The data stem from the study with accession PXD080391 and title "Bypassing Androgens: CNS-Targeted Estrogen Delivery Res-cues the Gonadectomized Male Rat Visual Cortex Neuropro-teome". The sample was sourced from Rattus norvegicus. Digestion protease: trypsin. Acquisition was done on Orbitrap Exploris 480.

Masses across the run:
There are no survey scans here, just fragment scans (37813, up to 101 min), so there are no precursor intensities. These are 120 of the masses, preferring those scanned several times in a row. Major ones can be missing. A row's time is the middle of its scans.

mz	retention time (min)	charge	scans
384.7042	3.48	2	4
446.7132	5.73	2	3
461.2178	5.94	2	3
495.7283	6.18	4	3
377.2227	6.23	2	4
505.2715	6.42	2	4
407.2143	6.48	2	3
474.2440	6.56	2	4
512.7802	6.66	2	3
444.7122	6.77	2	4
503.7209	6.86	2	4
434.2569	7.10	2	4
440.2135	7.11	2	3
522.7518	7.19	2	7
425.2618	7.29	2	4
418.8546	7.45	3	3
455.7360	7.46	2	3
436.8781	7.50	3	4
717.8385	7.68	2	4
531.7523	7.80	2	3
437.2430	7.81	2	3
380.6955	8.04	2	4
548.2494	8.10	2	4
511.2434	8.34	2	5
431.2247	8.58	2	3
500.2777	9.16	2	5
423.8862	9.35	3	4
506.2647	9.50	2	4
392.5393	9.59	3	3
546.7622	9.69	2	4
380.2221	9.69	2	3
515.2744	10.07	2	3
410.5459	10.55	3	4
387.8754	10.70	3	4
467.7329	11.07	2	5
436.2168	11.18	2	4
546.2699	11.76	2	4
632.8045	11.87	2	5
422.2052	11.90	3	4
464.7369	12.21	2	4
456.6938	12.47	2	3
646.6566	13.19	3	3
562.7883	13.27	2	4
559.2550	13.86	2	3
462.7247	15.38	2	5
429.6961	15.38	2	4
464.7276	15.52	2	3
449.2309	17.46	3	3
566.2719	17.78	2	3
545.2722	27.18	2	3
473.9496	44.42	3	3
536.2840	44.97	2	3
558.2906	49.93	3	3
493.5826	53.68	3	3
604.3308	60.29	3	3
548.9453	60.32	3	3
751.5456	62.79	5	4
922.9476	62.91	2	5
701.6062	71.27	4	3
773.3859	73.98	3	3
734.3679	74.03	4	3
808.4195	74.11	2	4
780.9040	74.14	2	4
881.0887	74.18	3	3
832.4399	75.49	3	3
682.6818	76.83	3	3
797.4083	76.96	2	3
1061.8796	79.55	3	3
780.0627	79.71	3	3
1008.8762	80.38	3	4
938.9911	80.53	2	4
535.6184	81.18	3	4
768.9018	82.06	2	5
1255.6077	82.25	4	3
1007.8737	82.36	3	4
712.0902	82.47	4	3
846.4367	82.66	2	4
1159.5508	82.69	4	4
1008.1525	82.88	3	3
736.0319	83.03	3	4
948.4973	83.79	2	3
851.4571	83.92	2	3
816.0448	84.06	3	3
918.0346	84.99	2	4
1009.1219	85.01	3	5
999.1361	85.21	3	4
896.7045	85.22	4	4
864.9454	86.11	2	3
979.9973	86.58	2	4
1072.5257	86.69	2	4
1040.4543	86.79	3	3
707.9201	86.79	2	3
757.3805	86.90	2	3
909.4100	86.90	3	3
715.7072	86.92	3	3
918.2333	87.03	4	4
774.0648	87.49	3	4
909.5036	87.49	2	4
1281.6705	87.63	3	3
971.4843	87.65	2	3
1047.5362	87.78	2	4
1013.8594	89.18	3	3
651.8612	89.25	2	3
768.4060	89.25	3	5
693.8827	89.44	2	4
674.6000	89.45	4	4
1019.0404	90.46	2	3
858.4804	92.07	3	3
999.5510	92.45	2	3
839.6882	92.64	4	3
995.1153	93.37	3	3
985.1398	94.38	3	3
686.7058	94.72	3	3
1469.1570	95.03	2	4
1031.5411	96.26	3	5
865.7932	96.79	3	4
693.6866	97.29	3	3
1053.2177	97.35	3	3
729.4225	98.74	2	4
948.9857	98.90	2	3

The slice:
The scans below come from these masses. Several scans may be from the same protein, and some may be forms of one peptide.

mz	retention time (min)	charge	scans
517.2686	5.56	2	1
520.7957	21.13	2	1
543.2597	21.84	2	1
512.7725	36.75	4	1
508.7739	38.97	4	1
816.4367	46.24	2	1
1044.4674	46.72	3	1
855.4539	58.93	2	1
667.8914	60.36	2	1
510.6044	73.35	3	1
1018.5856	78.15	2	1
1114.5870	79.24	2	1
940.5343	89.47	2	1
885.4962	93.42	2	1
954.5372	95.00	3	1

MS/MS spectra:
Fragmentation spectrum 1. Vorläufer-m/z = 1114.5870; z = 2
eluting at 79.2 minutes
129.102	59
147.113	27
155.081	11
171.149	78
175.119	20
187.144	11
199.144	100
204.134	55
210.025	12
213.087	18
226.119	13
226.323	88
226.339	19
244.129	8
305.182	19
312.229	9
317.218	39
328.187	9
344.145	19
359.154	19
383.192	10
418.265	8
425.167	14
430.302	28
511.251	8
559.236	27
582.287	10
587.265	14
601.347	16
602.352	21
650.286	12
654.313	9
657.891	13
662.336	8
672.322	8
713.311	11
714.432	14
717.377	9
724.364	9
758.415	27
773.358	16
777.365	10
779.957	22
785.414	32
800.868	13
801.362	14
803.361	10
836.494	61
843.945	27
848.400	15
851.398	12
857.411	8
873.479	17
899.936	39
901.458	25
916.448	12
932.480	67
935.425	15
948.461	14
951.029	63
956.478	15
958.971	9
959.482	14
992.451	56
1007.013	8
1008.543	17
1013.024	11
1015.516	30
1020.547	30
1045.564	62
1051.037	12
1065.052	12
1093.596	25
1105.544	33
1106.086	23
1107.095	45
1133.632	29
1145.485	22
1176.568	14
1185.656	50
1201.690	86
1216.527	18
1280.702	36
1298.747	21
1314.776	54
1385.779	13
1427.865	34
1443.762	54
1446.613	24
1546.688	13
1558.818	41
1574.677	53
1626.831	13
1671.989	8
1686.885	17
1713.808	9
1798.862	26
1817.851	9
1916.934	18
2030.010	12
Shortlist:
1. VVLDDKDYFLFRDGDILGK, probability 99%
Source protein: 10 kDa heat shock protein, mitochondrial (Hspe1, P26772)
Ion assignments: {"147.113": "y1", "204.134": "y2", "317.218": "y3", "430.302": "y4", "602.352": "y6", "717.377": "y7", "873.479": "y8", "1020.547": "y9", "1133.632": "y10", "1280.702": "y11", "1443.762": "y12", "1686.885": "y14", "843.945": "y14^2", "901.458": "y15^2", "1916.934": "y16", "958.971": "y16^2", "2030.010": "y17", "1015.516": "y17^2", "1065.052": "y18^2", "199.144": "b2", "312.229": "b3", "948.461": "b8", "1798.862": "b15", "899.936": "b15^2", "956.478": "b16^2", "1013.024": "b17^2", "129.102": "y1-H2O", "171.149": "a2", "328.187": "int VLD", "344.145": "int LDD", "359.154": "int DDK"}

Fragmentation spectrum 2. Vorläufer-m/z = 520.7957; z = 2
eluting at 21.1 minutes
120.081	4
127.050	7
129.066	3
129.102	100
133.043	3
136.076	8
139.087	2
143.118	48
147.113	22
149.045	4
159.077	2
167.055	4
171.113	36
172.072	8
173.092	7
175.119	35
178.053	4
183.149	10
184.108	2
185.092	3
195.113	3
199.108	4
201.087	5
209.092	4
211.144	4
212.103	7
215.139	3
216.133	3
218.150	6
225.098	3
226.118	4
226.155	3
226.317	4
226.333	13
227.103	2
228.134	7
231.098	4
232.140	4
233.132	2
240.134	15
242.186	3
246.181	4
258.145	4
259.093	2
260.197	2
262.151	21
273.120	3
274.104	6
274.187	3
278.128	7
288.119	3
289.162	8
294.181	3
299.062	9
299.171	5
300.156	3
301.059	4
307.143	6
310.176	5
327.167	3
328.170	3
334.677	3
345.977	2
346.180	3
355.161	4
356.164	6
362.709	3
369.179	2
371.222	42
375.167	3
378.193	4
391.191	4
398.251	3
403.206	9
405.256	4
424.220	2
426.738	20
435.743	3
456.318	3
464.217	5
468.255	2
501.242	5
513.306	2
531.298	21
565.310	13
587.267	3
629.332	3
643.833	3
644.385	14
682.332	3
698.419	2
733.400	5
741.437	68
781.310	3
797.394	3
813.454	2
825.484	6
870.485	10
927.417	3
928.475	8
Shortlist:
1. GLEPLKNNR, probability 99%
Source protein: Glutamate--cysteine ligase catalytic subunit (Gclc, P19468)
Ion assignments: {"175.119": "y1", "289.162": "y2", "403.206": "y3", "531.298": "y4", "644.385": "y5", "741.437": "y6", "371.222": "y6^2", "870.485": "y7", "435.743": "y7^2", "171.113": "b2", "300.156": "b3", "362.709": "y6-NH3^2", "426.738": "y7-H2O^2", "143.118": "a2"}

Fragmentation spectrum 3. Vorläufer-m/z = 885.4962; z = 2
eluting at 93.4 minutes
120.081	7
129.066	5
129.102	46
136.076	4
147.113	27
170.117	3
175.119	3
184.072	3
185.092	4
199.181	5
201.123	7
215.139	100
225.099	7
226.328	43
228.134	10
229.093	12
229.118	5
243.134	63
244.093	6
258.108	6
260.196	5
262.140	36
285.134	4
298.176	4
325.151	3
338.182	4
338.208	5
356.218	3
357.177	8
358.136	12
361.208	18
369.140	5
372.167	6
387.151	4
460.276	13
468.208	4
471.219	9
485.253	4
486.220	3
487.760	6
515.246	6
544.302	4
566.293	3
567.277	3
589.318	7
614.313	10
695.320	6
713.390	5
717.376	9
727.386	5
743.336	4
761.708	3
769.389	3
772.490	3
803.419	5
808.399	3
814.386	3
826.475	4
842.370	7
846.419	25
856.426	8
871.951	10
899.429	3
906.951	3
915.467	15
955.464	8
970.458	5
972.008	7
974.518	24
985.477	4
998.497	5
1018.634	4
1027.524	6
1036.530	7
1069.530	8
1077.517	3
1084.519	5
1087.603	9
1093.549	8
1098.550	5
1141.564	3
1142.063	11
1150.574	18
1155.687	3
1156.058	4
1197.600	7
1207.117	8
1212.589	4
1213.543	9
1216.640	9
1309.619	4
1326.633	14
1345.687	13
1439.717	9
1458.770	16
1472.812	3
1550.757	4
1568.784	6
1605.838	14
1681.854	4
Shortlist:
1. (ac)-AALTSEHFVALQSLLK, probability 90%
Source protein: COMM domain containing 9 (Commd9, A0ABK0LAQ1)
Ion assignments: {"147.113": "y1", "260.196": "y2", "772.490": "y7", "1018.634": "y9", "1155.687": "y10", "1472.812": "y13", "185.092": "b2", "298.176": "b3", "899.429": "b8", "998.497": "b9", "1069.530": "b10", "129.102": "y1-H2O", "120.081": "imm. F"}
Further peaks fit a co-eluting peptide: ELINNELSHFLEEIKEQEVVDK (3+), giving b2 243.134, y2 262.140, b3 356.218, y3 361.208, y4 460.276, y5 589.318, y6 717.376, y7 846.419, y8 974.518, y9 1087.603, y10 1216.640, y11 1345.687, b12 1439.717, y12 1458.770, y13 1605.838, b14 1681.854

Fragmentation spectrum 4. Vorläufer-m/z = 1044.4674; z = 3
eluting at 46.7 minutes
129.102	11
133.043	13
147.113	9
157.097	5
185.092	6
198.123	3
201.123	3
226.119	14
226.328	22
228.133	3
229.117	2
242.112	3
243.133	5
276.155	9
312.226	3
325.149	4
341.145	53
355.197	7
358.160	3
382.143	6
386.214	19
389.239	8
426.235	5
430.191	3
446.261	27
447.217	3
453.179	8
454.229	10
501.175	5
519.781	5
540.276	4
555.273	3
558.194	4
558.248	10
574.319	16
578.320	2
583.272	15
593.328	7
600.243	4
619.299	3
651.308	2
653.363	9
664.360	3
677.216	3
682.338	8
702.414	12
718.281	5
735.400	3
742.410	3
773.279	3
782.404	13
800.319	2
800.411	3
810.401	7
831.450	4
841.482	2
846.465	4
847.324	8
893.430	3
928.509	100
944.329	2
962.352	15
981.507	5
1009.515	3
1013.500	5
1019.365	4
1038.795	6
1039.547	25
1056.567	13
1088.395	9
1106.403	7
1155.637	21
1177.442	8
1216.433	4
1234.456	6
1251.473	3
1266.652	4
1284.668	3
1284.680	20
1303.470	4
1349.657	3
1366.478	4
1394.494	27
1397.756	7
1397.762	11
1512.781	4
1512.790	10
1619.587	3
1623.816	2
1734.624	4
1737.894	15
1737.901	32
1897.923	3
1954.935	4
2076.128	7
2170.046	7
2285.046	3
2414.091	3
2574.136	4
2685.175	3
Shortlist:
1. PSGTSQC(cam)EDGSAGC(cam)PQDLEVQPEKGQLEK, probability 99%
Source protein: Cystathionine beta-synthase (Cbs, P32232)
Ion assignments: {"147.113": "y1", "276.155": "y2", "389.239": "y3", "574.319": "y5", "702.414": "y6", "831.450": "y7", "928.509": "y8", "1056.567": "y9", "1155.637": "y10", "578.320": "y10^2", "1284.680": "y11", "1397.762": "y12", "1512.790": "y13", "1737.901": "y15", "1897.923": "y16", "1954.935": "y17", "1013.500": "y18^2", "2170.046": "y20", "2285.046": "y21", "2414.091": "y22", "2574.136": "y23", "185.092": "b2", "242.112": "b3", "430.191": "b5", "558.248": "b6", "718.281": "b7", "847.324": "b8", "962.352": "b9", "1019.365": "b10", "1106.403": "b11", "1177.442": "b12", "1234.456": "b13", "1394.494": "b14", "1619.587": "b16", "1734.624": "b17", "129.102": "y1-H2O", "1039.547": "y9-NH3", "519.781": "y9-H2O^2", "1623.816": "y14-NH3", "2685.175": "y24-NH3", "325.149": "b4-H2O", "1088.395": "b11-H2O", "157.097": "a2", "1038.795": "precursor-NH3^3", "198.123": "int PQ-CO", "201.123": "int DL-CO", "226.119": "int PQ", "228.133": "int VQ", "229.117": "int DL", "243.133": "int LE", "341.145": "int PQD", "355.197": "int PEK", "358.160": "int DLE", "454.229": "int PQDL", "501.175": "int C(cam)PQD", "540.276": "int PEKGQ", "583.272": "int PQDLE", "653.363": "int PEKGQL", "682.338": "int PQDLEV", "133.043": "imm. C(cam)"}

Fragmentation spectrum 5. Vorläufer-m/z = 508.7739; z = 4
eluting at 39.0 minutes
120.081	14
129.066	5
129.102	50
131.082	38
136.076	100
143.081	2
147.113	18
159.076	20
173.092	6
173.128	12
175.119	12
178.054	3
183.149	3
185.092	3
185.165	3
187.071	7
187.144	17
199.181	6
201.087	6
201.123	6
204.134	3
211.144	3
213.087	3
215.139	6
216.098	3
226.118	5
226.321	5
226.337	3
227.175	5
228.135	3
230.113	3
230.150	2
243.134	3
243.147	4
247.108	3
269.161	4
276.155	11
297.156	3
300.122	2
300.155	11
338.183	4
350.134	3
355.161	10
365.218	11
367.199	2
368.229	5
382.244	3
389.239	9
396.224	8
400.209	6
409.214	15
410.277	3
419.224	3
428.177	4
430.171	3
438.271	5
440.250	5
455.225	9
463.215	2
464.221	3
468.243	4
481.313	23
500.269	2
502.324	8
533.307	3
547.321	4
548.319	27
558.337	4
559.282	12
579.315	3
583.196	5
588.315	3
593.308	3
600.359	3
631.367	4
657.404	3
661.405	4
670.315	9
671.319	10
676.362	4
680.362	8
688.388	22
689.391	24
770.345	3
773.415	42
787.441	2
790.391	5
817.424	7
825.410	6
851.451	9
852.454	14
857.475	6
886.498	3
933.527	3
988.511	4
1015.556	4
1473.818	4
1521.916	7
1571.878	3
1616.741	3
Shortlist:
1. SAAETVTKGGIMLPEKSQGK, probability 99%
Source protein: 10 kDa heat shock protein, mitochondrial (Hspe1, P26772)
Ion assignments: {"147.113": "y1", "204.134": "y2", "419.224": "y4", "547.321": "y5", "676.362": "y6", "773.415": "y7", "886.498": "y8", "1473.818": "y14", "159.076": "b2", "230.113": "b3", "129.102": "y1-H2O", "500.269": "y9-H2O^2", "131.082": "a2"}
Further peaks fit a co-eluting peptide: SIHTLFGDK (2+), giving b2 201.123, b3 338.183, y5 579.315, y6 680.362, y7 817.424

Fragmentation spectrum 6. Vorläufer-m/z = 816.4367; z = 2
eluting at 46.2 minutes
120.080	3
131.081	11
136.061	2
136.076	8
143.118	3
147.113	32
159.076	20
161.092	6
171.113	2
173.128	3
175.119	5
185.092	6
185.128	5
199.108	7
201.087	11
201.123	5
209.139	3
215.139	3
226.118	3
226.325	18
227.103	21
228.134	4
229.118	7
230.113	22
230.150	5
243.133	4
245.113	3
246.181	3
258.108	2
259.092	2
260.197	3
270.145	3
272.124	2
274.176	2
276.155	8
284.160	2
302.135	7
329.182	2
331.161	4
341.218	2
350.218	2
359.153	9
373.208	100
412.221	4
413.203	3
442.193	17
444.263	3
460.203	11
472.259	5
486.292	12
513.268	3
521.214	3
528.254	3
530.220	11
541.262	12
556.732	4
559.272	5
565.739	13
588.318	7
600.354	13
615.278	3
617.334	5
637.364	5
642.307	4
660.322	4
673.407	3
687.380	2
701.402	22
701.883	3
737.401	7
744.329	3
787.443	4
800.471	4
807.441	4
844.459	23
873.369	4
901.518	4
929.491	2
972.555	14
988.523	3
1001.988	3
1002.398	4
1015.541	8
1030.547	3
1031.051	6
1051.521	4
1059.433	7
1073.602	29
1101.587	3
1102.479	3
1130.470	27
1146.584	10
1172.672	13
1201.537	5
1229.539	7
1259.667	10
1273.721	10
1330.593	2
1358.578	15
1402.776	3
Relative to scan 5, this peptide measures about 400.21 Da lighter. Shared peaks include that scan's b2, b3 and y1. Shifted by that mass: scan 5's y6 to 276.155 (y2 here), y7 to 373.208 (y3 here), y8 to 486.292 (y4 here), y14 to 1073.602 (y10 here).
Shortlist:
1. SAAETVTKGGIMLPEK, probability 99%
Source protein: 10 kDa heat shock protein, mitochondrial (Hspe1, P26772)
Ion assignments: {"147.113": "y1", "276.155": "y2", "373.208": "y3", "486.292": "y4", "617.334": "y5", "787.443": "y7", "844.459": "y8", "972.555": "y9", "1073.602": "y10", "1172.672": "y11", "1273.721": "y12", "637.364": "y12^2", "701.883": "y13^2", "737.401": "y14^2", "159.076": "b2", "230.113": "b3", "359.153": "b4", "460.203": "b5", "559.272": "b6", "660.322": "b7", "1015.541": "b11", "1146.584": "b12", "1259.667": "b13", "442.193": "b5-H2O", "541.262": "b6-H2O", "642.307": "b7-H2O", "131.081": "a2", "331.161": "a4", "143.118": "int GI-CO", "171.113": "int GI", "173.128": "int TV-CO", "199.108": "int PE-CO", "201.087": "int AE", "201.123": "int TV", "227.103": "int PE", "228.134": "int GGI", "230.150": "int TK", "272.124": "int AAE", "302.135": "int AET"}

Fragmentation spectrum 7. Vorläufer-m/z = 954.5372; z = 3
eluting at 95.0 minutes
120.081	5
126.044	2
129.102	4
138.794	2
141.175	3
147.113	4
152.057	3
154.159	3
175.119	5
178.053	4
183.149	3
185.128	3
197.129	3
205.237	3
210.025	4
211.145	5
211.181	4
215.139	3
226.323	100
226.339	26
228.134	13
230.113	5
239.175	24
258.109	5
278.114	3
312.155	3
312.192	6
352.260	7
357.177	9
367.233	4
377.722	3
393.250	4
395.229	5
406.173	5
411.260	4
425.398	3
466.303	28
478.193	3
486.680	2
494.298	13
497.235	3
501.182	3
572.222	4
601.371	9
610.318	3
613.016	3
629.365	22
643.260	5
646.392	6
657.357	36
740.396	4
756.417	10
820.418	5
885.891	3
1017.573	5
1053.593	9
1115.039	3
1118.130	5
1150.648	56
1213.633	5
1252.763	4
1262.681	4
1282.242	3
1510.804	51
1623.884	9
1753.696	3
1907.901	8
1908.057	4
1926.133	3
Shortlist:
1. VQELSLSAPLTVLPTVTC(cam)EHTIAILR, probability 65%
2. none of these, probability 35%
Source protein: Cystathionine beta-synthase (Cbs, P32232), if the peptide is right
Ion assignments: {"175.119": "y1", "1213.633": "y10", "1510.804": "y13", "1623.884": "y14", "1017.573": "y18^2", "228.134": "b2", "357.177": "b3"}

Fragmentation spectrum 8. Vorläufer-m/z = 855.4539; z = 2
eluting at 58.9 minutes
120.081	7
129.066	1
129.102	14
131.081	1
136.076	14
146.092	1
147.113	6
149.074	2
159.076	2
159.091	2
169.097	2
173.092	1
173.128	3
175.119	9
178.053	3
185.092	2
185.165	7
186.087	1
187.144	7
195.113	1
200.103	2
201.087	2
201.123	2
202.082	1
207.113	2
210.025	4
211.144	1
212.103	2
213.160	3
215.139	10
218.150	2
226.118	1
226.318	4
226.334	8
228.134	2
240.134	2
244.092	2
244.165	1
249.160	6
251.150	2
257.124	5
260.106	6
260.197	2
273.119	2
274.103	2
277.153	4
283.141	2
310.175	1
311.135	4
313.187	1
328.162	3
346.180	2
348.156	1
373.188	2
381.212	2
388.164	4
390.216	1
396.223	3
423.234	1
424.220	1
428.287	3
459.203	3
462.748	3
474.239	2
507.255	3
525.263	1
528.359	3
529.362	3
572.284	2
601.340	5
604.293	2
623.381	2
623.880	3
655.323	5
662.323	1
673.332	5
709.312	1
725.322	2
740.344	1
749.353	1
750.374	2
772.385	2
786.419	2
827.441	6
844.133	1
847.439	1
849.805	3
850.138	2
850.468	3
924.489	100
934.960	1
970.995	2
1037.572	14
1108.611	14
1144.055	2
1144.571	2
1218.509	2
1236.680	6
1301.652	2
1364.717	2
Shortlist:
1. TLMQQALPPEAQQVR, probability 99%
Source protein: Golgi associated, gamma adaptin ear containing, ARF binding protein 1 (Gga1, A0A8I6GLY6)
Ion assignments: {"175.119": "y1", "601.340": "y5", "827.441": "y7", "924.489": "y8", "462.748": "y8^2", "1037.572": "y9", "1108.611": "y10", "1236.680": "y11", "1364.717": "y12", "215.139": "b2", "346.180": "b3", "474.239": "b4", "673.332": "b6", "786.419": "b7", "655.323": "b6-H2O", "187.144": "a2", "173.092": "int EA-CO", "195.113": "int PP", "200.103": "int QA", "201.087": "int EA", "211.144": "int LP", "228.134": "int QV", "257.124": "int QQ", "260.106": "int MQ", "313.187": "int QAL", "328.162": "int QQA", "373.188": "int LMQ", "388.164": "int MQQ", "459.203": "int MQQA"}

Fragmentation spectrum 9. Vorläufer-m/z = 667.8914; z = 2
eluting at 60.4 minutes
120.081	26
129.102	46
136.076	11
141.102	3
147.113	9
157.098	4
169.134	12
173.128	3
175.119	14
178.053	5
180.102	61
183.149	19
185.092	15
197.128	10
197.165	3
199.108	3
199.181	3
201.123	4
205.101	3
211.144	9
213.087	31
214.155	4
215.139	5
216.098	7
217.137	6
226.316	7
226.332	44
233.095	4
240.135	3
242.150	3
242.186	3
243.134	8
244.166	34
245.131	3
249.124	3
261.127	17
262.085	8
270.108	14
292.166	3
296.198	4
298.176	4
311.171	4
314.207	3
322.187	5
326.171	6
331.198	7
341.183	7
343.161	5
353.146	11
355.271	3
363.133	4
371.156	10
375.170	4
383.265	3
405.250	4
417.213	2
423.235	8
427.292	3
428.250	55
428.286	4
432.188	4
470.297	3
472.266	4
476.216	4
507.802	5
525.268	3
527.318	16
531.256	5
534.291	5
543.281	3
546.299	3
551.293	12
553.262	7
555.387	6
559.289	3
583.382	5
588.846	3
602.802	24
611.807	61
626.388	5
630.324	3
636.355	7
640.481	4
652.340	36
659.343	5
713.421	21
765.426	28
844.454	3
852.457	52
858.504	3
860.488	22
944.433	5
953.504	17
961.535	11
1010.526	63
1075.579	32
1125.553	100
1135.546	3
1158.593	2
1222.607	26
Shortlist: no confident match
Some peaks fit a peptide that may have been co-isolated: LPDGTSLTQTFR (2+), giving y1 175.119, b2 211.144, y2 322.187, b3 326.171, y3 423.235, y4 551.293, y5 652.340, y6 765.426, y7 852.457, y8 953.504, y9 1010.526, y10 1125.553, y11 1222.607

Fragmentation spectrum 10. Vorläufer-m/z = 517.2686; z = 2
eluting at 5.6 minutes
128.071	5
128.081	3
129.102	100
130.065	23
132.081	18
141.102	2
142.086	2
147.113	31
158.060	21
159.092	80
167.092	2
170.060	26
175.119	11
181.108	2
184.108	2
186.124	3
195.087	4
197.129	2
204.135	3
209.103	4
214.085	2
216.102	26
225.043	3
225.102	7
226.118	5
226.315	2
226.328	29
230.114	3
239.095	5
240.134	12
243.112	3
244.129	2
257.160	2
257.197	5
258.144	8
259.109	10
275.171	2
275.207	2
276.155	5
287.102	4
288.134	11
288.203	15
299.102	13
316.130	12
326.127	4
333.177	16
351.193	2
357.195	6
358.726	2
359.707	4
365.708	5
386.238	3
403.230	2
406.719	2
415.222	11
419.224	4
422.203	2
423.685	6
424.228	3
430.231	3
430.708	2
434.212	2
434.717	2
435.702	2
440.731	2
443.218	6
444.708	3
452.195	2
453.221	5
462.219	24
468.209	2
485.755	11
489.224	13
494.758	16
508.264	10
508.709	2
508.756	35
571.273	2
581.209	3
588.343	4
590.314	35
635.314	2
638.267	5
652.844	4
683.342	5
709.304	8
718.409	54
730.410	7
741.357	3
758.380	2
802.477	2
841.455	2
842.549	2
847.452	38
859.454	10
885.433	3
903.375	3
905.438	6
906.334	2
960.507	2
Shortlist:
1. WEKKEGEK, probability 99%
Source protein: Dihydrolipoyllysine-residue acetyltransferase component of pyruvate dehydrogenase complex, mitochondrial (Dlat, P08461)
Ion assignments: {"147.113": "y1", "276.155": "y2", "333.177": "y3", "462.219": "y4", "590.314": "y5", "718.409": "y6", "359.707": "y6^2", "847.452": "y7", "424.228": "y7^2", "316.130": "b2", "758.380": "b6", "129.102": "y1-H2O", "258.144": "y2-H2O", "351.193": "y6-NH3^2", "415.222": "y7-H2O^2", "741.357": "b6-NH3", "435.702": "b7-NH3^2", "288.134": "a2", "508.264": "precursor-H2O^2", "508.756": "precursor-NH3^2", "257.197": "int KK", "386.238": "int EKK", "159.092": "imm. W"}

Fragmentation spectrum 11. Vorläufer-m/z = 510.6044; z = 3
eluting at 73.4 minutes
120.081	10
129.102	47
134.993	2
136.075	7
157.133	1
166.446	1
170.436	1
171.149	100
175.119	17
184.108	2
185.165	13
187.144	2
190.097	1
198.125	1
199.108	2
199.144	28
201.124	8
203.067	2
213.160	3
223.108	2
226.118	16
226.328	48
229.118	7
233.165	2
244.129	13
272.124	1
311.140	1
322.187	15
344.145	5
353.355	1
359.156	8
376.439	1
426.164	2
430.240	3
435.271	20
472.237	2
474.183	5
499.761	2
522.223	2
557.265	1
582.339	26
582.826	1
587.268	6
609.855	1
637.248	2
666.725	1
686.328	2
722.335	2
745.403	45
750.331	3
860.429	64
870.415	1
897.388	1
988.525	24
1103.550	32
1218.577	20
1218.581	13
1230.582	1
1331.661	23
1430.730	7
Relative to scan 1, the neutral mass is about 698.37 Da lighter. Shared peaks include that scan's b2. Shifted by that mass: scan 1's y9 to 322.187 (y2 here), y10 to 435.271 (y3 here), y11 to 582.339 (y4 here), y12 to 745.403 (y5 here), y14 to 988.525 (y7 here).
Shortlist:
1. VVLDDKDYFLFR, probability 99%
Source protein: 10 kDa heat shock protein, mitochondrial (Hspe1, P26772)
Ion assignments: {"175.119": "y1", "322.187": "y2", "435.271": "y3", "582.339": "y4", "745.403": "y5", "860.429": "y6", "988.525": "y7", "1103.550": "y8", "1218.577": "y9", "1331.661": "y10", "1430.730": "y11", "199.144": "b2", "171.149": "a2", "185.165": "int VL-CO", "201.124": "int LD-CO", "213.160": "int VL", "229.118": "int LD", "244.129": "int DK", "311.140": "int YF", "344.145": "int LDD", "359.156": "int DDK", "426.164": "int DYF", "472.237": "int LDDK", "474.183": "int DDKD", "522.223": "int DKDY", "120.081": "imm. F", "136.075": "imm. Y"}

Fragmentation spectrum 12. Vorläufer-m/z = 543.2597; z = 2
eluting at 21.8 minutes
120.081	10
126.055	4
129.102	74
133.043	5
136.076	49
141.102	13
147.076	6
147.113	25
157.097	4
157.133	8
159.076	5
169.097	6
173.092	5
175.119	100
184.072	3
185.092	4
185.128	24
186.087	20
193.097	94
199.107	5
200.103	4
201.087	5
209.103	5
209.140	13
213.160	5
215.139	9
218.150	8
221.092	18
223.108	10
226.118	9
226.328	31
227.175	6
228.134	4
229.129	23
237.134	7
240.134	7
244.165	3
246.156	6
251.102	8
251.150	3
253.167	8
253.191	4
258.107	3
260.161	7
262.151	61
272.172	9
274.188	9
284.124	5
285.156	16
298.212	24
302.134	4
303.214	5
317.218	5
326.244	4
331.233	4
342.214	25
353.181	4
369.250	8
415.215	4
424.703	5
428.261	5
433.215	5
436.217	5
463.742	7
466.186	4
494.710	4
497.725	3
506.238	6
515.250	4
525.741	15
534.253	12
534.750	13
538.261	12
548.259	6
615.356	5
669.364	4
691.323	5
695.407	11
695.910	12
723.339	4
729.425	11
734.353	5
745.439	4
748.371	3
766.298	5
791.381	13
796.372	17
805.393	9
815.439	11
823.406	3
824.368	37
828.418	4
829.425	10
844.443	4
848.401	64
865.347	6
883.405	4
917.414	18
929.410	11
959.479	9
Shortlist:
1. GYGGGRFESR, probability 90%
Source protein: Cold-inducible RNA-binding protein (Cirbp, P60825)
Ion assignments: {"175.119": "y1", "262.151": "y2", "538.261": "y4", "433.215": "y8^2", "221.092": "b2", "548.259": "b6", "824.368": "b8", "734.353": "y6-NH3", "791.381": "y7-NH3", "848.401": "y8-NH3", "424.703": "y8-NH3^2", "506.238": "y9-NH3^2", "193.097": "a2", "796.372": "a8", "534.253": "precursor-H2O^2", "534.750": "precursor-NH3^2", "120.081": "imm. F", "136.076": "imm. Y"}

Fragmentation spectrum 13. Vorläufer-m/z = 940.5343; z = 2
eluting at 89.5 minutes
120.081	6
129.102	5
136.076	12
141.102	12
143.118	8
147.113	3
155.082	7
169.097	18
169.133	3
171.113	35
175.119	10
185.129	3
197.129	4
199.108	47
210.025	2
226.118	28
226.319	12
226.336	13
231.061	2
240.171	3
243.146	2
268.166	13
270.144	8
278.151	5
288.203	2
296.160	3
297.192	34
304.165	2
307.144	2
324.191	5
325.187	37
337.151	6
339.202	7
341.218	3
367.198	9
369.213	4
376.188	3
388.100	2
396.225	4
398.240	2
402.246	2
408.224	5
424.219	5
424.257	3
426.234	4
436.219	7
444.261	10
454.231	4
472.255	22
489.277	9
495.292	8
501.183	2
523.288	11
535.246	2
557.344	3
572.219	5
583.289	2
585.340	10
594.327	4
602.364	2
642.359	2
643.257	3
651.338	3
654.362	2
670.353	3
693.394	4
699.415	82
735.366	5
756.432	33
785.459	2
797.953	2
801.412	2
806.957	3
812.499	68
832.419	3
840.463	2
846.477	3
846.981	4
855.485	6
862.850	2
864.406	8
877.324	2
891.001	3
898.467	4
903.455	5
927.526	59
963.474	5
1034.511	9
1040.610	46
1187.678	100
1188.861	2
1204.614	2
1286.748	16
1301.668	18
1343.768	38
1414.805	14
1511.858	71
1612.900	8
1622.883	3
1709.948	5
Shortlist:
1. VAPTPAGVFIDIPISNIR, probability 99%
Source protein: Dihydrolipoyllysine-residue acetyltransferase component of pyruvate dehydrogenase complex, mitochondrial (Dlat, P08461)
Ion assignments: {"175.119": "y1", "288.203": "y2", "402.246": "y3", "489.277": "y4", "602.364": "y5", "699.415": "y6", "812.499": "y7", "927.526": "y8", "1040.610": "y9", "1187.678": "y10", "1286.748": "y11", "1343.768": "y12", "1414.805": "y13", "1511.858": "y14", "756.432": "y14^2", "1612.900": "y15", "806.957": "y15^2", "1709.948": "y16", "855.485": "y16^2", "891.001": "y17^2", "171.113": "b2", "268.166": "b3", "369.213": "b4", "594.327": "b7", "693.394": "b8", "840.463": "b9", "472.255": "y4-NH3", "585.340": "y5-NH3", "797.953": "y15-H2O^2", "846.477": "y16-H2O^2", "143.118": "a2", "240.171": "a3", "341.218": "a4", "141.102": "int AP-CO", "169.097": "int AP", "199.108": "int PT", "226.118": "int PAG", "270.144": "int APT", "278.151": "int PTP-H2O", "296.160": "int PTP", "304.165": "int GVF", "325.187": "int PAGV", "367.198": "int APTP", "376.188": "int FID", "424.219": "int PTPAG", "523.288": "int PTPAGV", "120.081": "imm. F", "846.981": "y16-H2O^2 iso1"}
Further peaks fit a co-eluting peptide: VSGELFAQAPVEQYPGIAVETVADSSR (3+), giving y5 535.246, y7 735.366, b8 832.419, y8 864.406, b9 903.455, y9 963.474, y10 1034.511, y12 1204.614, y13 1301.668

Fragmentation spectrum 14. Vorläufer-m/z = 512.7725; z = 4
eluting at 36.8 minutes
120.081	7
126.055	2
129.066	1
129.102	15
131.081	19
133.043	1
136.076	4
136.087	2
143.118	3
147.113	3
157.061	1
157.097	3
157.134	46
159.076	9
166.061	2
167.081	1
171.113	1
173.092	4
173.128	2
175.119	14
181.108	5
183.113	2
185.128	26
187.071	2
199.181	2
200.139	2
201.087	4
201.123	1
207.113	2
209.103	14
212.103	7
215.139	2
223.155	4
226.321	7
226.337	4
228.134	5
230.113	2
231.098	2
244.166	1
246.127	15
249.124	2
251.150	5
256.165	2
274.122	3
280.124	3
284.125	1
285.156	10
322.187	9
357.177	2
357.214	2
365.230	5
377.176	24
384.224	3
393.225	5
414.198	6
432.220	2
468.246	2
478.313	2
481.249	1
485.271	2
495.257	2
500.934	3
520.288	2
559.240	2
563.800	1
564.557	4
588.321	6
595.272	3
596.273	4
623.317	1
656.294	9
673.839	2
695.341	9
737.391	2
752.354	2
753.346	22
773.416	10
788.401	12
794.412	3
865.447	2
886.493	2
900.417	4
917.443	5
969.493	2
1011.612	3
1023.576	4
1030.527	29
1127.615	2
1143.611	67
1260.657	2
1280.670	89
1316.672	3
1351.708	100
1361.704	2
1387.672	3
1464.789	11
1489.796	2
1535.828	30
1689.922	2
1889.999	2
Against scan 5, this peptide measures about 15.99 Da heavier. The peaks in common include that scan's b2, b3, y1, y7 and y8. Shifted by that mass: scan 5's y14 to 1489.796.
Shortlist:
1. SAAETVTKGGIM(ox)LPEKSQGK, probability 90%
Source protein: 10 kDa heat shock protein, mitochondrial (Hspe1, P26772)
Ion assignments: {"147.113": "y1", "183.113": "y5^3", "773.416": "y7", "886.493": "y8", "1260.657": "y12", "1489.796": "y14", "1689.922": "y16", "1889.999": "y18", "159.076": "b2", "230.113": "b3", "129.102": "y1-H2O", "212.103": "b3-H2O", "131.081": "a2"}
Further peaks fit a co-eluting peptide: ALAHLLEAERQER (3+), giving y1 175.119, b2 185.128, b3 256.165, b4 393.225, y3 432.220, y4 588.321, y6 788.401, y7 917.443, y8 1030.527, y9 1143.611, y10 1280.670, y11 1351.708, y12 1464.789

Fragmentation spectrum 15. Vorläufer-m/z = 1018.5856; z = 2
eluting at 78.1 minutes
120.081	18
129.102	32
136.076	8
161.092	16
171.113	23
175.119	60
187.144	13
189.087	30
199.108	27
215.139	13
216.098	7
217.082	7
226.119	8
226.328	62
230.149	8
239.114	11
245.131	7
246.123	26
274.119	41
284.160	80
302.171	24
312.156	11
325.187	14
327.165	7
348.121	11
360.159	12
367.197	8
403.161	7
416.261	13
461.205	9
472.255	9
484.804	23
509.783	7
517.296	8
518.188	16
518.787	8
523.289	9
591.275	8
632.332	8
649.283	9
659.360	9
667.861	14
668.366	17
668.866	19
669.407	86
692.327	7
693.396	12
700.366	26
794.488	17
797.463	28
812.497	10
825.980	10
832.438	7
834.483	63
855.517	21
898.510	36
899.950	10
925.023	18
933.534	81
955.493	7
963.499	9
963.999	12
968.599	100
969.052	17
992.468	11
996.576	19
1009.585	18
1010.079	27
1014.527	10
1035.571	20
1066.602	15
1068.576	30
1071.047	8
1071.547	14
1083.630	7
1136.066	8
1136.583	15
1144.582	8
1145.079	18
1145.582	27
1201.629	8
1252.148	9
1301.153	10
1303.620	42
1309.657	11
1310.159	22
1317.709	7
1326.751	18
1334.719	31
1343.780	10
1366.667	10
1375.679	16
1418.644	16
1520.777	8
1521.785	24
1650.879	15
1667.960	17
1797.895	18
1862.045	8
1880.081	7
Relative to scan 13, this peptide measures about 156.10 Da heavier. Recurring here: that scan's b2, b8 and y1. Moved by the same mass: scan 13's y6 to 855.517 (y7 here), y7 to 968.599 (y8 here), y8 to 1083.630 (y9 here), y10 to 1343.780 (y11 here), y14 to 1667.960 (y15 here).
Shortlist:
1. VAPTPAGVFIDIPISNIRR, probability 90%
Source protein: Dihydrolipoyllysine-residue acetyltransferase component of pyruvate dehydrogenase complex, mitochondrial (Dlat, P08461)
Ion assignments: {"175.119": "y1", "855.517": "y7", "968.599": "y8", "1083.630": "y9", "1343.780": "y11", "1667.960": "y15", "834.483": "y15^2", "933.534": "y17^2", "969.052": "y18^2", "171.113": "b2", "693.396": "b8", "1068.576": "b11", "1862.045": "b18", "1066.602": "y9-NH3", "1326.751": "y11-NH3", "925.023": "y17-NH3^2", "1009.585": "precursor-H2O^2", "1010.079": "precursor-NH3^2", "226.119": "int PAG", "325.187": "int PAGV", "327.165": "int TPAG", "367.197": "int APTP", "472.255": "int PAGVF", "523.289": "int PTPAGV", "120.081": "imm. F"}
Further peaks fit a co-eluting peptide: SWEDVDPDVC(cam)SLDEQLK (2+), giving b2 274.119, b3 403.161, y4 517.296, b4 518.188, y7 832.438, y8 992.468, y11 1303.620, y12 1418.644

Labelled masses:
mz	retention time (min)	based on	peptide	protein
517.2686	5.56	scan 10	WEKKEGEK	Dlat
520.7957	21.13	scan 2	GLEPLKNNR	Gclc
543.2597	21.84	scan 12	GYGGGRFESR	Cirbp
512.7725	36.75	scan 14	SAAETVTKGGIM(ox)LPEKSQGK	Hspe1
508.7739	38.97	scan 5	SAAETVTKGGIMLPEKSQGK	Hspe1
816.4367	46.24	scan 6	SAAETVTKGGIMLPEK	Hspe1
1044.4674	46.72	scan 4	PSGTSQC(cam)EDGSAGC(cam)PQDLEVQPEKGQLEK	Cbs
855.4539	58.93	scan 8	TLMQQALPPEAQQVR	Gga1
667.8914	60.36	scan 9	unknown	-
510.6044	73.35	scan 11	VVLDDKDYFLFR	Hspe1
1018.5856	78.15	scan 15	VAPTPAGVFIDIPISNIRR	Dlat
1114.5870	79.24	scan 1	VVLDDKDYFLFRDGDILGK	Hspe1
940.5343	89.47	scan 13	VAPTPAGVFIDIPISNIR	Dlat
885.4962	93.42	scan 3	(ac)-AALTSEHFVALQSLLK	Commd9
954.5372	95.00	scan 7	VQELSLSAPLTVLPTVTC(cam)EHTIAILR (uncertain)	Cbs, if the peptide is right

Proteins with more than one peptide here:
- Scans 1, 5, 6, 11 and 14: 4 peptides of 10 kDa heat shock protein, mitochondrial (Hspe1, P26772). These scans cover residues 21-40 and 81-99 of its 102 residues.
- Scans 10, 13 and 15: 3 peptides of Dihydrolipoyllysine-residue acetyltransferase component of pyruvate dehydrogenase complex, mitochondrial (Dlat, P08461). These scans cover residues 102-109 and 397-415 of its 632 residues.